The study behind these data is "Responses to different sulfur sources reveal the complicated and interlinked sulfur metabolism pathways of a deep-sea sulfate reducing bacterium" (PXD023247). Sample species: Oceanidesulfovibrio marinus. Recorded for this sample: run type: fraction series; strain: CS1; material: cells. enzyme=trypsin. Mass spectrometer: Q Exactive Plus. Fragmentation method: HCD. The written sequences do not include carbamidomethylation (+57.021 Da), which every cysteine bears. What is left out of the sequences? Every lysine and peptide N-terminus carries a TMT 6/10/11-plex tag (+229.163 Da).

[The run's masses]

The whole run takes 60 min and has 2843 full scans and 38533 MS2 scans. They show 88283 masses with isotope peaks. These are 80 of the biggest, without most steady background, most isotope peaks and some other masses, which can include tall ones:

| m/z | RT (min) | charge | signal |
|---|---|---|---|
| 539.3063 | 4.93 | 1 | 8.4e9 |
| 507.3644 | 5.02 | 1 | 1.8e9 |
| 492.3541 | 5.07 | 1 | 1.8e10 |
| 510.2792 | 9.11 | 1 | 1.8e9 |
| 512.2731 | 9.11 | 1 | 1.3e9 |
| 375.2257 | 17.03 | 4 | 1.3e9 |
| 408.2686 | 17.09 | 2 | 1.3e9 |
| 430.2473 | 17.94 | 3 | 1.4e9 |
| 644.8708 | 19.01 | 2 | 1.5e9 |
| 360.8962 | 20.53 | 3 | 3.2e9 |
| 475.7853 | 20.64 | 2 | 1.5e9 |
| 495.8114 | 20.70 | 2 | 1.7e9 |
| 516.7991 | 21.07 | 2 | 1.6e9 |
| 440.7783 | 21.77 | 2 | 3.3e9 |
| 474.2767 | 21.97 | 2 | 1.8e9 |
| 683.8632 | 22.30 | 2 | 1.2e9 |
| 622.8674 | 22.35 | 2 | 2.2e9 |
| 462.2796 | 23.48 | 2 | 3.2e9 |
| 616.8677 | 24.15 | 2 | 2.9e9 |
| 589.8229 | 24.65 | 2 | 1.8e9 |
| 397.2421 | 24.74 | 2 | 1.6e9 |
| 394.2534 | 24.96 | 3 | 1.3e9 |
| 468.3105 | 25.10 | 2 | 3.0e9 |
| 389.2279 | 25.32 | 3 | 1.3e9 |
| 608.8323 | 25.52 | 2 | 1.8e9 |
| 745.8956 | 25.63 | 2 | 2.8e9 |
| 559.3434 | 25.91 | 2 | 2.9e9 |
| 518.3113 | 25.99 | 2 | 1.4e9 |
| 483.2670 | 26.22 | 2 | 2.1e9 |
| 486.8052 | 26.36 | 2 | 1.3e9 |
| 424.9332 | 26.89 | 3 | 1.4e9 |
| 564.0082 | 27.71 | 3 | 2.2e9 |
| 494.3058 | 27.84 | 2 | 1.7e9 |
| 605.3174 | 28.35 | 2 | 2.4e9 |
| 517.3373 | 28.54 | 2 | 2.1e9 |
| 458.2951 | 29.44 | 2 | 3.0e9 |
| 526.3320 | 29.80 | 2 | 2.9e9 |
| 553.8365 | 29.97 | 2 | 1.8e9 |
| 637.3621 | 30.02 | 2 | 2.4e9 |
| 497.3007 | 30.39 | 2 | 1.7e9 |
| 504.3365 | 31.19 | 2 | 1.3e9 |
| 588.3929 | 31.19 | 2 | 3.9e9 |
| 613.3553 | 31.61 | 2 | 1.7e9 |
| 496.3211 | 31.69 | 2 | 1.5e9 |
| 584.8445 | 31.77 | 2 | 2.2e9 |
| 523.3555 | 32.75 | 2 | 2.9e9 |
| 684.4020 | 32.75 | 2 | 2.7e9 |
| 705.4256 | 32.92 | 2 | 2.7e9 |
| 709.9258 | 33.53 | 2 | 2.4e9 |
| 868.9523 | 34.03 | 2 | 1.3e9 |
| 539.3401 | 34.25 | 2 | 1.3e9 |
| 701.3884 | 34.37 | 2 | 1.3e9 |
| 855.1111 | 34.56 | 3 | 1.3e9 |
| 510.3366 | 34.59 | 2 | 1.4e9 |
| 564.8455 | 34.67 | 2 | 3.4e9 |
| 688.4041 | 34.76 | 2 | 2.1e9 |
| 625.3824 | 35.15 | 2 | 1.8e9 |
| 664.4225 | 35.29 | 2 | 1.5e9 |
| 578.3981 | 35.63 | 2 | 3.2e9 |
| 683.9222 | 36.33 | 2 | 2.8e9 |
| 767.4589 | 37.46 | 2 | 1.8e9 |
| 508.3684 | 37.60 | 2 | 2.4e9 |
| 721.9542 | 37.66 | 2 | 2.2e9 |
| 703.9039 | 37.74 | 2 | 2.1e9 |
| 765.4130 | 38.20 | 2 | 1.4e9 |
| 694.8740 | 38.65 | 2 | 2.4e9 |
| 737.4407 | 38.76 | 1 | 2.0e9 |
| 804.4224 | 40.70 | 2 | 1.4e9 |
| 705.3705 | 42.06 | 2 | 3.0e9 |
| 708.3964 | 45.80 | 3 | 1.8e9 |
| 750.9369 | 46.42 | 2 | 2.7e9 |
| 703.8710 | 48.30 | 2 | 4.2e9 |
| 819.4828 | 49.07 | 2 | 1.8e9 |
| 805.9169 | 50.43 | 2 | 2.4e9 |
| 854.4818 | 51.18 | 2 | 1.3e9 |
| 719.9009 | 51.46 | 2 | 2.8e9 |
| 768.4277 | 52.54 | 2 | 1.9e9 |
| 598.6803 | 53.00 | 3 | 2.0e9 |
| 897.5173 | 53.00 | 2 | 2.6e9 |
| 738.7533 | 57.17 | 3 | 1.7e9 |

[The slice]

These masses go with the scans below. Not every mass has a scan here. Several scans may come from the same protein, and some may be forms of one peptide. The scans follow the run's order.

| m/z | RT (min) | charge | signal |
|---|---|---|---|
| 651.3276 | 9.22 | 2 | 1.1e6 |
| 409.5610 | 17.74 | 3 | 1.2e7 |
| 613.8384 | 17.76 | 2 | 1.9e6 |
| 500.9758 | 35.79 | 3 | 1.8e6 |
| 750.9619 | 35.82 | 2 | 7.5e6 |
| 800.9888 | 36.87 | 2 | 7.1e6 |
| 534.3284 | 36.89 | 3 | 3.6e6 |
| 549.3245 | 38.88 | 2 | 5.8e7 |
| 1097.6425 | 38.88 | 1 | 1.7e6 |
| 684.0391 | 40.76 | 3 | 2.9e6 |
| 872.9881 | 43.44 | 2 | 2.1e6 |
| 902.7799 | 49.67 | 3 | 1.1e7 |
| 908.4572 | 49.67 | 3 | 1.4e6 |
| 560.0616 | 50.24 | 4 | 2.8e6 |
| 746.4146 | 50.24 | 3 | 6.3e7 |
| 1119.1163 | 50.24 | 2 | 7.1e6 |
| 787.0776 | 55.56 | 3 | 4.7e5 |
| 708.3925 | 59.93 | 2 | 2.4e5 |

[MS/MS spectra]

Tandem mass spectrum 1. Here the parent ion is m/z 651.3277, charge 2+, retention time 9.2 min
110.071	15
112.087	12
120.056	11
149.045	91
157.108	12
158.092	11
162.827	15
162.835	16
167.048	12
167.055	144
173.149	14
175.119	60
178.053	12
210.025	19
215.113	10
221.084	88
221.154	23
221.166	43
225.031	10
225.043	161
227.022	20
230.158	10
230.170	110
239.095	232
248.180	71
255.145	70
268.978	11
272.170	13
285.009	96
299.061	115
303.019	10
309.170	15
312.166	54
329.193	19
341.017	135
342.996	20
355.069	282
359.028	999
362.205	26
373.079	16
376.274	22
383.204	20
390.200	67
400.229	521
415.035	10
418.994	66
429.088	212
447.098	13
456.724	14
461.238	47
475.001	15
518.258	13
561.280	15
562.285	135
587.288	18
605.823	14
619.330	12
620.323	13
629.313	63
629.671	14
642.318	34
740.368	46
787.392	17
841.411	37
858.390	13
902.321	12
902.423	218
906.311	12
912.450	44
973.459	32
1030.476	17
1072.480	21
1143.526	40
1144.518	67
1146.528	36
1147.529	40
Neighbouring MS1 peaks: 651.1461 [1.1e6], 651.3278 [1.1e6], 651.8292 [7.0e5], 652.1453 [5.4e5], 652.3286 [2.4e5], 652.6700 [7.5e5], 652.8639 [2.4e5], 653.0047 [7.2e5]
Assignment: CATPQDAGPR
Reliability: firm, 99%
Source protein: Radical SAM protein (E8L03_17120, A0ABX6NIX3)
Peak identities:
  400.229 y4
  902.423 b6
  562.285 b3
  230.170 intact tag
  255.145 y2-NH3
  390.200 b1
  175.119 y1
  312.166 y3-NH3
  461.238 b2
  740.368 y7
  912.450 y9
  841.411 y8
  642.318 parent-H2O^2
  973.459 b7
  362.205 a1
  383.204 y4-NH3
  329.193 y3
  1030.476 b8
  787.392 b5
  272.170 y2
  157.108 y1-H2O
  112.087 R-NH3 immonium
  158.092 y1-NH3

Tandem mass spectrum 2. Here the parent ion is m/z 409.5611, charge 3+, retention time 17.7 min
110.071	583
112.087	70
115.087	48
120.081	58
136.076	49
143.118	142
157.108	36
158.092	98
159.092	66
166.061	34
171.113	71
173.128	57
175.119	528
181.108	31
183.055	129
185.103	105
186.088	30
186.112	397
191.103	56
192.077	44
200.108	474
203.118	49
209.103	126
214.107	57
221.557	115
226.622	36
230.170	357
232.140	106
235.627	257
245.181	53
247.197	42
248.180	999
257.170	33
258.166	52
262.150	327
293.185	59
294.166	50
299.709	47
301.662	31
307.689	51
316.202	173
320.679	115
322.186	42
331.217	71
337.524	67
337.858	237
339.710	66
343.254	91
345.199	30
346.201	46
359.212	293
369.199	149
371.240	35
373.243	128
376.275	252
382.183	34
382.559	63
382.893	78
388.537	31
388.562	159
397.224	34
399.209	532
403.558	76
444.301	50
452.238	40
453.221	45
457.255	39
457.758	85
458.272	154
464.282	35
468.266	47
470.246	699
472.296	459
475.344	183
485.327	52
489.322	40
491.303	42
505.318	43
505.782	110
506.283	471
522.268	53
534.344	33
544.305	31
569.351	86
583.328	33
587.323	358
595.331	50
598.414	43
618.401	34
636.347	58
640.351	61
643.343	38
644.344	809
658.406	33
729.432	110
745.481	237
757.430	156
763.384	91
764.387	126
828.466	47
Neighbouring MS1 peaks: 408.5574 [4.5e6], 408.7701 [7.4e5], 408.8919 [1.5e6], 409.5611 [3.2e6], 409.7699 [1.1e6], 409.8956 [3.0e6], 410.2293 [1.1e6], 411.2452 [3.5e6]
Assignment: ELDGLAHSR
Reliability: firm, 99%
Source protein: HAMP domain-containing protein (E8L03_08510, A0ABX6NED8)
Peak identities:
  644.344 b4
  470.246 y4
  110.071 H immonium
  399.209 y3
  175.119 y1
  200.108 y3^2
  472.296 b2
  587.323 b3
  230.170 intact tag
  262.150 y2
  359.212 b1
  235.627 y4^2
  757.430 b5
  143.118 int GL-CO
  209.103 int AH
  320.679 y6^2
  729.432 a5
  158.092 y1-NH3
  403.558 parent-H2O^3
  331.217 a1
  171.113 int GL
  112.087 R-NH3 immonium
  640.351 y6
  191.103 y3-H2O^2
  444.301 a2
  828.466 b6
  453.221 y4-NH3
  322.186 int LAH
  452.238 y4-H2O
  157.108 y1-H2O
  226.622 y4-H2O^2
  382.183 y3-NH3
  583.328 y5
  181.108 int AH-CO

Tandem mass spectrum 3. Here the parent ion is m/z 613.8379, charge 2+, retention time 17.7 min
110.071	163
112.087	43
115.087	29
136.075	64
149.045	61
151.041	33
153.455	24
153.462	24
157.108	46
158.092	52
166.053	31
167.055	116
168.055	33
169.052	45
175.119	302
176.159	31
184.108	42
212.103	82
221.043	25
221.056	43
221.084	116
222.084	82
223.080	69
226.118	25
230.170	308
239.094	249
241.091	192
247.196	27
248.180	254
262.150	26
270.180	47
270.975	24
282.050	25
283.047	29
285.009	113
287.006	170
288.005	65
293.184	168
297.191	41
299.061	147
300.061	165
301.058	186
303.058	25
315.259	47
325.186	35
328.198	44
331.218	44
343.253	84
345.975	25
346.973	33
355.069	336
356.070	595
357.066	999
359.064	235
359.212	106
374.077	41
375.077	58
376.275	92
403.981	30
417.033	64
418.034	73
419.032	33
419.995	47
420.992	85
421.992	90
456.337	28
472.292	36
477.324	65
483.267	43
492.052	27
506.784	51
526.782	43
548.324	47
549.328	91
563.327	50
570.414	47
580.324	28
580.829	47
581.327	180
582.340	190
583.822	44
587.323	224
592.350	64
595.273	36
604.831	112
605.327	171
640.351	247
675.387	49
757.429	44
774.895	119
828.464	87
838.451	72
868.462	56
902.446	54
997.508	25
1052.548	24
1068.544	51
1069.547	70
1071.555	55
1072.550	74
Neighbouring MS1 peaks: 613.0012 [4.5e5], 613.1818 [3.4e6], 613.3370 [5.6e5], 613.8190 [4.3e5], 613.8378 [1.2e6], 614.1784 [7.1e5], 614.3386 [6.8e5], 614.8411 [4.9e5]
Same neutral mass as scan 2, in a different charge state and at about the same time. The peaks in common include scan 2's b1, b2, b3, b5, b6, y1, y2 and y6.
Assignment: ELDGLAHSR
Reliability: firm, 99%
Source protein: HAMP domain-containing protein (E8L03_08510, A0ABX6NED8)
Peak identities:
  230.170 intact tag
  175.119 y1
  640.351 y6
  587.323 b3
  605.327 parent-NH3^2
  110.071 H immonium
  604.831 parent-H2O^2
  359.212 b1
  828.464 b6
  868.462 y8
  158.092 y1-NH3
  157.108 y1-H2O
  757.429 b5
  331.218 a1
  112.087 R-NH3 immonium
  483.267 b7^2
  526.782 b8^2
  472.292 b2
  262.150 y2
  1052.548 b8

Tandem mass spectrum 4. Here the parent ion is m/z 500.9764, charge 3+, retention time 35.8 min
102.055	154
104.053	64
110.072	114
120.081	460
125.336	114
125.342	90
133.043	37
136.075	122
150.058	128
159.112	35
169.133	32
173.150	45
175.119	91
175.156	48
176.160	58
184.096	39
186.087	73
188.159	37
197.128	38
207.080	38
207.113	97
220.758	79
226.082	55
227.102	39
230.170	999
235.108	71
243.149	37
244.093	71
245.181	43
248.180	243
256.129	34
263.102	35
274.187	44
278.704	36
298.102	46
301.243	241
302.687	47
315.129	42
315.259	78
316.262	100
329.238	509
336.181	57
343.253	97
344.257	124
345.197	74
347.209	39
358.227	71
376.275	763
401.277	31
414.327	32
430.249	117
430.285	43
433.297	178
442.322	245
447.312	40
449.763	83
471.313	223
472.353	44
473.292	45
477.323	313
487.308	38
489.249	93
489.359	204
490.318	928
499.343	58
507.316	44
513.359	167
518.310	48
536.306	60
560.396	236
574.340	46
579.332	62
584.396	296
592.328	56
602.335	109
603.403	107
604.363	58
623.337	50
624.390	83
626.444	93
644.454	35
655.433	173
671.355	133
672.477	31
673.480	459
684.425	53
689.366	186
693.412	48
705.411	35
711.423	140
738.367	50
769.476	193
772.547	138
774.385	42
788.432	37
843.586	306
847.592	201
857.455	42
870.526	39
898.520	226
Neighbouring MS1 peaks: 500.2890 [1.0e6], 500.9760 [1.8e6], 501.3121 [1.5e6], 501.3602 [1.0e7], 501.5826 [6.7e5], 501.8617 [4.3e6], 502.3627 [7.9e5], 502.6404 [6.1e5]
Assignment: VIAAANQDLK
Reliability: good, 90%
Source protein: Sigma-54-dependent Fis family transcriptional regulator (E8L03_12210, A0ABX6NNP3)
Peak identities:
  230.170 intact tag
  376.275 y1
  329.238 b1
  584.396 b4
  442.322 b2
  301.243 a1
  489.359 y2
  769.476 b6
  655.433 b5
  513.359 b3
  245.181 y2^2
  414.327 a2

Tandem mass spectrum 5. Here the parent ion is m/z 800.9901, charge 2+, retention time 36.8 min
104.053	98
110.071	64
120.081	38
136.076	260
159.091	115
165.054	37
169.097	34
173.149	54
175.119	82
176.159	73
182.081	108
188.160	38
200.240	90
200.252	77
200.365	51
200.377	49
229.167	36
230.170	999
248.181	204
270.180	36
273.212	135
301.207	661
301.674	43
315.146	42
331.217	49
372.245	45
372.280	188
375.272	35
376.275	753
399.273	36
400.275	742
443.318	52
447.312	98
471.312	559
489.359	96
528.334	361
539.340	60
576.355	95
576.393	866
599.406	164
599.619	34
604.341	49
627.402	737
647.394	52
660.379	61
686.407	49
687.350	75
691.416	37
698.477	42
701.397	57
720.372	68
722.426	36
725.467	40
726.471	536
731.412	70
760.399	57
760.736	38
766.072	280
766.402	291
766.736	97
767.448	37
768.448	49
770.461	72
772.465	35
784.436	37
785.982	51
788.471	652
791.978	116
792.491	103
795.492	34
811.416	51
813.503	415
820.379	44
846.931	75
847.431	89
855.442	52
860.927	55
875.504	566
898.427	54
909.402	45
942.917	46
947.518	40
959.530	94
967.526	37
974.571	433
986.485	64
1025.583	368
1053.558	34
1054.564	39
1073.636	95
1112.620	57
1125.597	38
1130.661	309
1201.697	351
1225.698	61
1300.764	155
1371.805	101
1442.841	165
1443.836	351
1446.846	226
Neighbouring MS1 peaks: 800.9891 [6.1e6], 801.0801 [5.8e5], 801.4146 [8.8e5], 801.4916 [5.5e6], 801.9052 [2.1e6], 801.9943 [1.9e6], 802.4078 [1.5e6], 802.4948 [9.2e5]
Assignment: AVAGVVSPDSLK
Reliability: firm, 99%
Source protein: HAMP domain-containing protein (E8L03_08510, A0ABX6NED8)
Peak identities:
  230.170 intact tag
  576.393 y3
  376.275 y1
  400.275 b2
  627.402 b5
  301.207 b1
  788.471 y5
  875.504 y6
  471.312 b3
  726.471 b6
  974.571 y7
  813.503 b7
  1025.583 b9
  528.334 b4
  1201.697 y10
  1130.661 y9
  372.280 a2
  599.406 a5
  1300.764 y11
  273.212 a1
  791.978 parent-H2O^2
  489.359 y2
  1073.636 y8
  770.461 y5-H2O
  1225.698 b11
  1112.620 b10
  443.318 a3
  698.477 a6
  691.416 y4
  795.492 b7-H2O

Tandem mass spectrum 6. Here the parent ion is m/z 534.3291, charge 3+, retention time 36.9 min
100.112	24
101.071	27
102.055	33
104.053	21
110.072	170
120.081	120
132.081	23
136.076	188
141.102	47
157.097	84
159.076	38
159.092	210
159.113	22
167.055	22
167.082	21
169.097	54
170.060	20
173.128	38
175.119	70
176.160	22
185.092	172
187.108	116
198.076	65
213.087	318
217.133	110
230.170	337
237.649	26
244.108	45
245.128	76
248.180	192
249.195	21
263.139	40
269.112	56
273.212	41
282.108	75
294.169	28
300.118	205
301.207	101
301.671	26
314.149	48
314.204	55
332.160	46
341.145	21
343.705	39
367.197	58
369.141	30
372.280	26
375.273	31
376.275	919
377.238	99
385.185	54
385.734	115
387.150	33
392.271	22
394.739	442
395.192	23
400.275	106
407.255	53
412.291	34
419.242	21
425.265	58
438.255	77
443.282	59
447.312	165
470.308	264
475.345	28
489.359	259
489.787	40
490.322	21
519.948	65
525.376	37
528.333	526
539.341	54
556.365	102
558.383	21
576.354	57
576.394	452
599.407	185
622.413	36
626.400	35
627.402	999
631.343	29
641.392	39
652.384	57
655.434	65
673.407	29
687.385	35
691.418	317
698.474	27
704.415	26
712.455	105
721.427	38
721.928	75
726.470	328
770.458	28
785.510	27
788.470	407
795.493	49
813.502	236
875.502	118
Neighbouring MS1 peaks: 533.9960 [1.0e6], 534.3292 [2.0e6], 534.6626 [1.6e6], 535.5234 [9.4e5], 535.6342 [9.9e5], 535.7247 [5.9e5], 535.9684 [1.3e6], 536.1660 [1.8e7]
The same neutral mass as scan 5, at another charge and at about the same time. The peaks in common include scan 5's b6, b7, y1, y2, y3, y4, y5 and y6.
Assignment: AVAGVVSPDSLK
Reliability: firm, 99%
Source protein: HAMP domain-containing protein (E8L03_08510, A0ABX6NED8)
Peak identities:
  627.402 b5
  376.275 y1
  528.333 b4
  576.394 y3
  394.739 y5^2
  788.470 y5
  230.170 intact tag
  726.470 b6
  213.087 int PD
  691.418 y4
  489.359 y2
  813.502 b7
  300.118 int SPD
  599.407 a5
  185.092 int SP
  875.502 y6
  187.108 int VS
  385.734 y5-H2O^2
  400.275 b2
  301.207 b1
  157.097 int GV
  438.255 y6^2
  282.108 int SPD-H2O
  169.097 int VS-H2O
  795.493 b7-H2O
  273.212 a1
  387.150 int SPDS
  673.407 y4-H2O
  770.458 y5-H2O
  785.510 a7
  698.474 a6
  372.280 a2
  159.113 int VS-CO
  558.383 y3-H2O
  167.082 int SP-H2O

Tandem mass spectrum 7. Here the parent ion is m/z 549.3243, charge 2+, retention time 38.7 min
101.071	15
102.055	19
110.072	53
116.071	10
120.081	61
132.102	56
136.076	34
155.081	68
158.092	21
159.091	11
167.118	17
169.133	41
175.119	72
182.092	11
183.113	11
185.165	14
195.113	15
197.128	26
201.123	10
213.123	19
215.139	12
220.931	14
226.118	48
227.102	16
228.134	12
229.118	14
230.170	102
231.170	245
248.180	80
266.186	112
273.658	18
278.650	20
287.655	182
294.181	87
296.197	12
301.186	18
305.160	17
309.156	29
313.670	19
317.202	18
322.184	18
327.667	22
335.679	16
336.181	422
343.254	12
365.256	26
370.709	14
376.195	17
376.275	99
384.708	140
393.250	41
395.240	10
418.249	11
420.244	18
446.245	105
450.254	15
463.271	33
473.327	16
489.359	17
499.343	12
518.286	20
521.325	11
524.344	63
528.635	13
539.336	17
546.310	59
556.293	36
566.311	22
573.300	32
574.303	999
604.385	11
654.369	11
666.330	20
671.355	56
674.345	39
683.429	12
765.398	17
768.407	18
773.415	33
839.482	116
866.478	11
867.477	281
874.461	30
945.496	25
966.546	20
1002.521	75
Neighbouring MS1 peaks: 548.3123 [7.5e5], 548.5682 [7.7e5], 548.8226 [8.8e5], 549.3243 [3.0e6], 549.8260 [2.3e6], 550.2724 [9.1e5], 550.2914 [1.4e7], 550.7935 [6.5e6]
Assignment: SEQPPVVL
Reliability: firm, 99%
Source protein: SH3 domain-containing protein (E8L03_16410, A0ABX6NK61)
Peak identities:
  574.303 b3
  867.477 b6
  231.170 y2
  839.482 a6
  446.245 b2
  230.170 intact tag
  294.181 int PPV
  524.344 y5
  546.310 a3
  132.102 y1
  671.355 b4
  226.118 int QP
  393.250 int PPVV
  169.133 int PV-CO
  556.293 b3-H2O
  197.128 int PV
  966.546 b7
  102.055 E immonium
  317.202 b1
  768.407 b5
  167.118 int PP-CO
  101.071 Q immonium
  195.113 int PP
  296.197 int PVV
  418.249 a2

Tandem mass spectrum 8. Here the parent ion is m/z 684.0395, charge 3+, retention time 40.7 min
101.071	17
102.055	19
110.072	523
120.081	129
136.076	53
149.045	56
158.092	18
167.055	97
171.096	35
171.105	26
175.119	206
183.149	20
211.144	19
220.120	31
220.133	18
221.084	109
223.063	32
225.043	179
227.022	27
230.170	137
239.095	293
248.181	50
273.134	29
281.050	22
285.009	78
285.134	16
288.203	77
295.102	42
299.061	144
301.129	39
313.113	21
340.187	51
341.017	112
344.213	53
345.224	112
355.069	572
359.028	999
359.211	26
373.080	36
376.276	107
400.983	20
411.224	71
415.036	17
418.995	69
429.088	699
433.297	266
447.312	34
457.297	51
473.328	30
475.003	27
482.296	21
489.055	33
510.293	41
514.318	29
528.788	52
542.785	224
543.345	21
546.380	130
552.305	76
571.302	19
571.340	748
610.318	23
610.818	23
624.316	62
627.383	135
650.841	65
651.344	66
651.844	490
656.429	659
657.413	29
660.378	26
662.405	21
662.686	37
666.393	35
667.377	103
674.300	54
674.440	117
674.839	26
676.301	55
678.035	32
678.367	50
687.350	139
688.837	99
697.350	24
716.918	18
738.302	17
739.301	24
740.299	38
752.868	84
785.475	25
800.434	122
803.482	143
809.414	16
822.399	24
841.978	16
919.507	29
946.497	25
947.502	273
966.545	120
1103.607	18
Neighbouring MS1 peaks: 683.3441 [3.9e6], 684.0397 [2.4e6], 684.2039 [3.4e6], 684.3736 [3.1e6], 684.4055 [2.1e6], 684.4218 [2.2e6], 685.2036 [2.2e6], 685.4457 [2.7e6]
Assignment: EVGGDLFHYEQLGK
Reliability: firm, 99%
Source protein: HAMP domain-containing protein (E8L03_08510, A0ABX6NED8)
Peak identities:
  656.429 y4-H2O
  110.072 H immonium
  947.502 b7
  433.297 y2
  542.785 b8^2
  803.482 y5
  687.350 b5
  230.170 intact tag
  546.380 y3
  120.081 F immonium
  800.434 b6
  966.545 y6
  674.440 y4
  376.276 y1
  688.837 b10^2
  752.868 b11^2
  552.305 y7^2
  624.316 b9^2
  136.076 Y immonium
  678.367 parent-NH3^3
  678.035 parent-H2O^3
  657.413 y4-NH3
  919.507 a7
  359.211 b1
  785.475 y5-H2O
  102.055 E immonium
  1103.607 y7
  101.071 Q immonium
  809.414 b12^2

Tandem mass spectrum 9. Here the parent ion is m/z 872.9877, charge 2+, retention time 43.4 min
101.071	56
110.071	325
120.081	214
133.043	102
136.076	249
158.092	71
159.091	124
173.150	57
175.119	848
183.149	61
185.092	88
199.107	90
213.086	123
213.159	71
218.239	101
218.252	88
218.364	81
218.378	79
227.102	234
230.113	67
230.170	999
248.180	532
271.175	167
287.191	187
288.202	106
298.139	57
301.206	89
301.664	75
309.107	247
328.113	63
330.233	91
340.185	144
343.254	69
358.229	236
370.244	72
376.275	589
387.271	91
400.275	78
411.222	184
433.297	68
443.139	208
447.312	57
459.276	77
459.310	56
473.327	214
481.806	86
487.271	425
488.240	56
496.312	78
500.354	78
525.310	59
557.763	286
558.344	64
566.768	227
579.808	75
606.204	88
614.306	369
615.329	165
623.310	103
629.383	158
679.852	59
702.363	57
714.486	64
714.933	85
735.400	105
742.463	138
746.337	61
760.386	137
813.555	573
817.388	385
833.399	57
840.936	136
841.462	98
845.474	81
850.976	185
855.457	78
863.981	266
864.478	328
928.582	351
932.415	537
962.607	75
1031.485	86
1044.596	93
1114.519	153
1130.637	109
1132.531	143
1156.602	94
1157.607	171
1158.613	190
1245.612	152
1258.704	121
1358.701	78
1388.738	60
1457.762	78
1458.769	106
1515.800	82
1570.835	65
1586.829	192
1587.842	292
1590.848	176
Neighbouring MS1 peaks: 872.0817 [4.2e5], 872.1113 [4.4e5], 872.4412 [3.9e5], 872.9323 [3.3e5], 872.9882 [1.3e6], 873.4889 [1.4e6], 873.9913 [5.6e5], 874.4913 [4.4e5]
Assignment: GAEQSDDVTILVLR
Reliability: firm, 99%
Source protein: HAMP domain-containing protein (E8L03_08510, A0ABX6NED8)
Peak identities:
  230.170 intact tag
  175.119 y1
  813.555 y7
  932.415 b7
  487.271 b3
  817.388 b6
  928.582 y8
  864.478 parent-NH3^2
  863.981 parent-H2O^2
  358.229 b2
  287.191 b1
  271.175 y2-NH3
  615.329 b4
  1114.519 b9-H2O
  1245.612 b10
  1132.531 b9
  1258.704 y11
  1130.637 y10
  288.202 y2
  1458.769 y13
  330.233 a2
  387.271 y3
  1031.485 b8
  1358.701 b11
  500.354 y4
  1457.762 b12
  459.276 a3
  370.244 y3-NH3
  158.092 y1-NH3
  714.486 y6
  702.363 b5
  101.071 Q immonium

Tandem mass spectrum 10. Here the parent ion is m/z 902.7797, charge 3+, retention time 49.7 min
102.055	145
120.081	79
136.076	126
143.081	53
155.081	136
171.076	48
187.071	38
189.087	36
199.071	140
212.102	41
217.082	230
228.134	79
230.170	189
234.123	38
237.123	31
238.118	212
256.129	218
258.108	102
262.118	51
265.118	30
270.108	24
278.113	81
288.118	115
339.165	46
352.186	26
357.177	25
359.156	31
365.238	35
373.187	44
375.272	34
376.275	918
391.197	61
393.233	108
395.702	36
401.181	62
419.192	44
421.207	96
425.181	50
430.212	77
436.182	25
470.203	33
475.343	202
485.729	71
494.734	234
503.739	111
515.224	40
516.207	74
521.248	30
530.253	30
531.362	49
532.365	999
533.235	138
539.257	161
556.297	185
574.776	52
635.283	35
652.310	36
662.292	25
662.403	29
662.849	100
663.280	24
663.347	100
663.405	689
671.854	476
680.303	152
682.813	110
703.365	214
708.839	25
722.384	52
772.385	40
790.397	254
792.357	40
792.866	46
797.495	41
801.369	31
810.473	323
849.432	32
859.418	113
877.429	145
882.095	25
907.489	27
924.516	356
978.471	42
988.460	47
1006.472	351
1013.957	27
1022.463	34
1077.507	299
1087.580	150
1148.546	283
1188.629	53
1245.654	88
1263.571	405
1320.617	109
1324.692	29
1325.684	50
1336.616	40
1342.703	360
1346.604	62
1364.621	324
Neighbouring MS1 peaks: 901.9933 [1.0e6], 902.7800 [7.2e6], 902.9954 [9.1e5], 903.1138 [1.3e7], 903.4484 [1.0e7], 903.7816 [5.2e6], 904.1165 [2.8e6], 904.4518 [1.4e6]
Assignment: YYFSSEAADTPGTYNFMGVK
Reliability: firm, 99%
Source protein: ABC transporter substrate-binding protein (E8L03_05610, A0ABX6NCW1)
Peak identities:
  532.365 y3
  376.275 y1
  663.405 y4
  671.854 y10^2
  1263.571 b9
  1342.703 y10
  924.516 y6
  1006.472 b6
  1364.621 b10
  810.473 y5
  1077.507 b7
  1148.546 b8
  790.397 b4
  217.082 int SE
  256.129 int TPG
  703.365 b3
  238.118 int TPG-H2O
  475.343 y2
  230.170 intact tag
  556.297 b2
  680.303 int PGTYNF
  1087.580 y7
  877.429 b5
  102.055 E immonium
  199.071 int SE-H2O
  533.235 int PGTYN
  155.081 int PG
  136.076 Y immonium
  288.118 int SEA
  859.418 b5-H2O
  393.233 b1
  258.108 int AAD
  663.347 y10-NH3^2
  662.849 y10-H2O^2
  1245.654 y9
  278.113 int YN
  120.081 F immonium
  1346.604 b10-H2O
  143.081 int AA
  1188.629 y8
  722.384 y11^2
  262.118 int NF
  1325.684 y10-NH3
  425.181 int YNF
  988.460 b6-H2O
  419.192 int PGTY
  978.471 a6
  1336.616 a10
  772.385 b4-H2O
  187.071 int AD
  234.123 int NF-CO
  189.087 int SE-CO
  365.238 a1
  849.432 a5
  237.123 int TY-CO
  359.156 int SEAA
  265.118 int TY
  1324.692 y10-H2O
  907.489 y6-NH3
  357.177 int TPGT
  436.182 int GTYN
  270.108 int SEA-H2O

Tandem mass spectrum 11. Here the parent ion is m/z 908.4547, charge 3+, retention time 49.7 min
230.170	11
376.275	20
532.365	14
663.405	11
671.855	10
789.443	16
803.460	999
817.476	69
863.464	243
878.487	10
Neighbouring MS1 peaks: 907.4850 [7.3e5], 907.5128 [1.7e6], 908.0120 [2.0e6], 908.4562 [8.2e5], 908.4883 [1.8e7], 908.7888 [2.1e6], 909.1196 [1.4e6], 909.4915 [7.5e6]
Assignment: YYFSSEAADTP(ox)GTYNFMGVK at M+1
Reliability: speculative, 35%
Other contenders: YYFSSEAADTPGTYNFM(ox)GVK at M+1 - speculative, 5%
The fragments leave the site open.
Source protein: ABC transporter substrate-binding protein (E8L03_05610, A0ABX6NCW1), if the peptide is right
Peak identities (best match):
  376.275 y1
  532.365 y3
  663.405 y4
  230.170 intact tag

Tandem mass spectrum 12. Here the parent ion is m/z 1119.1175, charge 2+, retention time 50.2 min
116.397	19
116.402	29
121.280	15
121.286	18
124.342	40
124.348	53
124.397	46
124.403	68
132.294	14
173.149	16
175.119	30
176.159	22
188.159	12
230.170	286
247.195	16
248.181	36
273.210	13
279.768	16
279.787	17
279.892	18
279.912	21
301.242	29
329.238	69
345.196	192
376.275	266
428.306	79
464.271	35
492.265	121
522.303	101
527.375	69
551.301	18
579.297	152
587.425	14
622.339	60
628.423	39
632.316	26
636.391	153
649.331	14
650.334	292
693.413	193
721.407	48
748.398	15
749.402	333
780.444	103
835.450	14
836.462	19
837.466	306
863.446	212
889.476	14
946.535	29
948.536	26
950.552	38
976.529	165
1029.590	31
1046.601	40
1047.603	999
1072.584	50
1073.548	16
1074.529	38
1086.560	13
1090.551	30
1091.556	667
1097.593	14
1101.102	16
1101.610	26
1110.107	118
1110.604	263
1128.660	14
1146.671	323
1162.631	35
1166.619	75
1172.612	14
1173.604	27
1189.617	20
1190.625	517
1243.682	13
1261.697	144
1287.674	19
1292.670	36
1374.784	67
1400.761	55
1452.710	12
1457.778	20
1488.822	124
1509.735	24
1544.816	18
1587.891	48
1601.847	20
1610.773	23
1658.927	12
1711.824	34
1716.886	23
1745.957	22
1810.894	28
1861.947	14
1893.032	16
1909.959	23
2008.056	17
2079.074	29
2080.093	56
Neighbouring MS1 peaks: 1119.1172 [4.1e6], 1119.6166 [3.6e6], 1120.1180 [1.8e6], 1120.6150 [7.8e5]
Assignment: DFSAVNLDVPIGSGPYK
Reliability: firm, 99%
Source protein: ABC transporter substrate-binding protein (E8L03_05610, A0ABX6NCW1)
Peak identities:
  1047.603 y8
  1091.556 b8
  1190.625 b9
  749.402 b5
  1146.671 y9
  837.466 y6
  650.334 b4
  230.170 intact tag
  376.275 y1
  1110.604 parent-NH3^2
  863.446 b6
  693.413 y4
  345.196 b1
  976.529 b7
  636.391 y3
  579.297 b3
  1261.697 y10
  1488.822 y12
  492.265 b2
  1110.107 parent-H2O^2
  780.444 y5
  1374.784 y11
  622.339 a4
  1400.761 b11
  721.407 a5
  1587.891 y13
  1074.529 b8-NH3
  950.552 y7
  1162.631 a9
  464.271 a2
  1029.590 y8-H2O
  1173.604 b9-NH3
  948.536 a7
  1745.957 y15
  1601.847 b14
  1457.778 b12
  1287.674 b10
  551.301 a3
  1544.816 b13
  1893.032 y16
  1073.548 b8-H2O
  1861.947 b16
  835.450 a6
  1172.612 b9-H2O
  1128.660 y9-H2O
  1243.682 y10-H2O
  1658.927 y14

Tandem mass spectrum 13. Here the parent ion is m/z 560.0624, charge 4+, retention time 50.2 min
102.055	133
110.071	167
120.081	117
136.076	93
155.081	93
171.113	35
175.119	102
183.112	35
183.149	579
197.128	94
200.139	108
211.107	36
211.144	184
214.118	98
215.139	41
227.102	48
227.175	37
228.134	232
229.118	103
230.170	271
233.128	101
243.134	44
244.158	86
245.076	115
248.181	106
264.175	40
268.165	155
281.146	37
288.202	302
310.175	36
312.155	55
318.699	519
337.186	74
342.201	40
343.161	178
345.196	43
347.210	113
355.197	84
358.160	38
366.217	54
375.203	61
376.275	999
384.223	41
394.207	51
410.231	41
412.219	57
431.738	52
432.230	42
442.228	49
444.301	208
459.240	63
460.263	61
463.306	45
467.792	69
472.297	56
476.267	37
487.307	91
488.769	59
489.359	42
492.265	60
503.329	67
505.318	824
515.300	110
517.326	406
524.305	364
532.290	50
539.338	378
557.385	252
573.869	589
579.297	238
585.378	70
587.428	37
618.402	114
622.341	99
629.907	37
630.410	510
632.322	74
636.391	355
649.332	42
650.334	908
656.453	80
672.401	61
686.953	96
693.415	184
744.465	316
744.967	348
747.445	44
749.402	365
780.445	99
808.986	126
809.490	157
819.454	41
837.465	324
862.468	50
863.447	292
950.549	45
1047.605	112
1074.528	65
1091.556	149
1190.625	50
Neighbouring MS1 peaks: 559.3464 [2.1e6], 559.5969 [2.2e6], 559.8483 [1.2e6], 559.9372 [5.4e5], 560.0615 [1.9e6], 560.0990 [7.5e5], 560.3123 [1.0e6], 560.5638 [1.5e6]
Same neutral mass as scan 12, at another charge and at about the same time. Recurring here: scan 12's b9, y1, y3, y4, y5, y6, y7 and y8.
Assignment: DFSAVNLDVPIGSGPYK
Reliability: firm, 99%
Source protein: ABC transporter substrate-binding protein (E8L03_05610, A0ABX6NCW1)
Peak identities:
  376.275 y1
  650.334 b4
  183.149 int PI-CO
  318.699 y3^2
  539.338 y2
  749.402 b5
  524.305 y8^2
  636.391 y3
  837.465 y6
  863.447 b6
  230.170 intact tag
  579.297 b3
  228.134 int NL
  693.415 y4
  211.144 int PI
  343.161 int NLD
  268.165 int PIG
  1091.556 b8
  120.081 F immonium
  347.210 y4^2
  1047.605 y8
  515.300 y8-H2O^2
  200.139 int NL-CO
  229.118 int LD
  780.445 y5
  622.341 y10-H2O^2
  214.118 int VN
  197.128 int VP
  155.081 int GP
  136.076 Y immonium
  355.197 int PIGS
  632.322 b4-H2O
  1074.528 b8-NH3
  492.265 b2
  412.219 int PIGSG
  312.155 int DVP
  1190.625 b9
  442.228 int VNLD
  950.549 y7
  345.196 b1
  819.454 y6-H2O
  410.231 y6-H2O^2
  171.113 int AV

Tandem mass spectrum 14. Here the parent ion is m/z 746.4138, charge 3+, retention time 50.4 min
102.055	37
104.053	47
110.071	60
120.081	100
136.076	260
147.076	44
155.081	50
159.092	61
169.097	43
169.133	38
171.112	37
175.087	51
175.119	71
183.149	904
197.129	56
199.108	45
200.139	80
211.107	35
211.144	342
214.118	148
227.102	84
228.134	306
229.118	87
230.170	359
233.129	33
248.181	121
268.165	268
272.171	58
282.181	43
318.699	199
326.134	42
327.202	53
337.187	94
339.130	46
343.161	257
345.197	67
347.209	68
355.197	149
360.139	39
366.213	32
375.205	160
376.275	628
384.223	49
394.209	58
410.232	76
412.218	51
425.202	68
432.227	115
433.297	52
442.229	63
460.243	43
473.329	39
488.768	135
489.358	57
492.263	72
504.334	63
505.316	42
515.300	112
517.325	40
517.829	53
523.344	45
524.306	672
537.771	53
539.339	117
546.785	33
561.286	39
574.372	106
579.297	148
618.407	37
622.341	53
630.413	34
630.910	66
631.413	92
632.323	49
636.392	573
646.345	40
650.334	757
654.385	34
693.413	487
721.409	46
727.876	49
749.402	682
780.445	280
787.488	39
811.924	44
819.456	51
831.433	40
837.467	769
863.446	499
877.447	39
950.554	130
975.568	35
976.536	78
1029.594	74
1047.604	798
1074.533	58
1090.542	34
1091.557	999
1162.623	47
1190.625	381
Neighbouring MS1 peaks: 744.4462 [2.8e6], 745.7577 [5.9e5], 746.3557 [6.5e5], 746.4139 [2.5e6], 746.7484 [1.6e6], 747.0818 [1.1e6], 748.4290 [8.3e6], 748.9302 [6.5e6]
Same neutral mass as scan 12, in a different charge state and at about the same time. Recurring here: scan 12's b9, y1, y3, y4, y5, y6, y7 and y8.
Assignment: DFSAVNLDVPIGSGPYK
Reliability: firm, 99%
Source protein: ABC transporter substrate-binding protein (E8L03_05610, A0ABX6NCW1)
Peak identities:
  1091.557 b8
  183.149 int PI-CO
  1047.604 y8
  837.467 y6
  650.334 b4
  749.402 b5
  524.306 y8^2
  376.275 y1
  636.392 y3
  863.446 b6
  693.413 y4
  1190.625 b9
  230.170 intact tag
  211.144 int PI
  228.134 int NL
  780.445 y5
  268.165 int PIG
  136.076 Y immonium
  343.161 int NLD
  318.699 y3^2
  355.197 int PIGS
  579.297 b3
  214.118 int VN
  950.554 y7
  539.339 y2
  515.300 y8-H2O^2
  120.081 F immonium
  229.118 int LD
  200.139 int NL-CO
  976.536 b7
  410.232 y6-H2O^2
  1029.594 y8-H2O
  492.263 b2
  347.209 y4^2
  345.197 b1
  442.229 int VNLD
  1074.533 b8-NH3
  197.129 int VP
  622.341 y10-H2O^2
  327.202 int VNL
  819.456 y6-H2O
  412.218 int PIGSG
  155.081 int GP
  632.323 b4-H2O
  1162.623 a9
  721.409 a5
  561.286 b3-H2O
  169.133 int VP-CO
  171.112 int AV

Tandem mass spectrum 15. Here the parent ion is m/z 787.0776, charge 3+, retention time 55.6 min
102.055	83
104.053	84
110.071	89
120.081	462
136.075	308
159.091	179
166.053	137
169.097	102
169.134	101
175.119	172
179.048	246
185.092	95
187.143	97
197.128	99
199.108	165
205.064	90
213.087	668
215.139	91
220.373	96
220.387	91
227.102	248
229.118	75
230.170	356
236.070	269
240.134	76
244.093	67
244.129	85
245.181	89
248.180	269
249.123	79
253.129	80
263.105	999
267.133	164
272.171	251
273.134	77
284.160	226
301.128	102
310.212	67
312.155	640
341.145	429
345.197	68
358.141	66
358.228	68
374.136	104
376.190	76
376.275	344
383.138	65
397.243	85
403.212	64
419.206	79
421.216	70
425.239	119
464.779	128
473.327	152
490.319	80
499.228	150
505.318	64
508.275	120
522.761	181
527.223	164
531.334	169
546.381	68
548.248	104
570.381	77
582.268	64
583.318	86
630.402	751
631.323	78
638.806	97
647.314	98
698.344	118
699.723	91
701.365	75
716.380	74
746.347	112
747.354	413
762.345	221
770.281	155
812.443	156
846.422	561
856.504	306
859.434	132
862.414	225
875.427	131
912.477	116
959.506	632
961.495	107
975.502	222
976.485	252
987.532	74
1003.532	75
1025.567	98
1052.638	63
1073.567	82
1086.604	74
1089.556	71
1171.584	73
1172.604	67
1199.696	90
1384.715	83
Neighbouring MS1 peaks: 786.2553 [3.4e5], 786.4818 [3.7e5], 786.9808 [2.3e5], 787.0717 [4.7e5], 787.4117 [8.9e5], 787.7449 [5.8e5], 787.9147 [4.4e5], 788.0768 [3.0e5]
Assignment: QMEEVIPDVLTLDVEM(ox)PR
Reliability: firm, 99%
Source protein: Protein-glutamate methylesterase/protein-glutamine glutaminase (cheB, A0ABX6NEV8)
Peak identities:
  959.506 b6
  846.422 b5
  747.354 b4
  230.170 intact tag
  272.171 y2
  762.345 y6
  175.119 y1
  875.427 y7
  698.344 y6-CH4SO
  912.477 y8-CH4SO
  548.248 y4
  1025.567 y9-CH4SO
  647.314 y5
  583.318 y5-CH4SO
  104.053 M immonium
  102.055 E immonium
  419.206 y3
  1171.584 b8
  1089.556 y9
  358.228 b1

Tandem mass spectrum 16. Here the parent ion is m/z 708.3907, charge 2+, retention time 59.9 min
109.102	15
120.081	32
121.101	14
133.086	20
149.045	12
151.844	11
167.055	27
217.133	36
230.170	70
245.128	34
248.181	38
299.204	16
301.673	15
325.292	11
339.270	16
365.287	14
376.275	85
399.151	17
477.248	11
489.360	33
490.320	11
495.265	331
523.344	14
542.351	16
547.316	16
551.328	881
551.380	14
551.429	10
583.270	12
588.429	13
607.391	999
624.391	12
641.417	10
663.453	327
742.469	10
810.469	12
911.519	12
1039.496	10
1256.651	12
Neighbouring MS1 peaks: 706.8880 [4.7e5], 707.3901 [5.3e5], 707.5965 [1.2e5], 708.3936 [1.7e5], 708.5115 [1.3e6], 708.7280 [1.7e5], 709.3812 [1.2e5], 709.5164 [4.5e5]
Assignment: unassigned

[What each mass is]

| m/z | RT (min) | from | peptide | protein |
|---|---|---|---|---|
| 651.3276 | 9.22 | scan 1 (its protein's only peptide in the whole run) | CATPQDAGPR | Radical SAM protein (A0ABX6NIX3) (rests on one peptide) |
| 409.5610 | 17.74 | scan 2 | ELDGLAHSR | HAMP domain-containing protein (A0ABX6NED8) |
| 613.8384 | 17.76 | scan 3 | ELDGLAHSR | HAMP domain-containing protein (A0ABX6NED8) |
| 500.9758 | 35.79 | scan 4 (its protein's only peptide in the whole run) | VIAAANQDLK | Sigma-54-dependent Fis family transcriptional regulator (A0ABX6NNP3) (rests on one peptide) |
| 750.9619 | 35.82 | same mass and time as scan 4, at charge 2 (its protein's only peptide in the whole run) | VIAAANQDLK | Sigma-54-dependent Fis family transcriptional regulator (A0ABX6NNP3) (rests on one peptide) |
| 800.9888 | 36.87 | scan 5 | AVAGVVSPDSLK | HAMP domain-containing protein (A0ABX6NED8) |
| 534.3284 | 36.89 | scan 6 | AVAGVVSPDSLK | HAMP domain-containing protein (A0ABX6NED8) |
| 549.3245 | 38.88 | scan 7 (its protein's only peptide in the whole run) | SEQPPVVL | SH3 domain-containing protein (A0ABX6NK61) (rests on one peptide) |
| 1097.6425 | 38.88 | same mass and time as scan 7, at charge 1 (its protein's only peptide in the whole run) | SEQPPVVL | SH3 domain-containing protein (A0ABX6NK61) (rests on one peptide) |
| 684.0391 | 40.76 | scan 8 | EVGGDLFHYEQLGK | HAMP domain-containing protein (A0ABX6NED8) |
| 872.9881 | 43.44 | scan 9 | GAEQSDDVTILVLR | HAMP domain-containing protein (A0ABX6NED8) |
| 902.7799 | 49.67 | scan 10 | YYFSSEAADTPGTYNFMGVK | ABC transporter substrate-binding protein (A0ABX6NCW1) |
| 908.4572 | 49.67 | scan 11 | YYFSSEAADTP(ox)GTYNFMGVK at M+1 (only a guess) | ABC transporter substrate-binding protein (A0ABX6NCW1), if the peptide is right |
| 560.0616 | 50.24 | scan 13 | DFSAVNLDVPIGSGPYK | ABC transporter substrate-binding protein (A0ABX6NCW1) |
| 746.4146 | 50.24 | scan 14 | DFSAVNLDVPIGSGPYK | ABC transporter substrate-binding protein (A0ABX6NCW1) |
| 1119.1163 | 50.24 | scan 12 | DFSAVNLDVPIGSGPYK | ABC transporter substrate-binding protein (A0ABX6NCW1) |
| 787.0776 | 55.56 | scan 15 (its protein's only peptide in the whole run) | QMEEVIPDVLTLDVEM(ox)PR | cheB (rests on one peptide) |
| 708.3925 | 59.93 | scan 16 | unknown | - |

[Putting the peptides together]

- Scans 2, 3, 5, 6, 8 and 9: 4 peptides of HAMP domain-containing protein (E8L03_08510, A0ABX6NED8). These scans cover residues 265-276, 388-396, 470-483 and 659-672 of its 1150 residues.
- Scans 10, 12, 13 and 14: 2 peptides of ABC transporter substrate-binding protein (E8L03_05610, A0ABX6NCW1). These scans cover residues 204-220 and 502-521 of its 607 residues. Scan 11 may belong here too.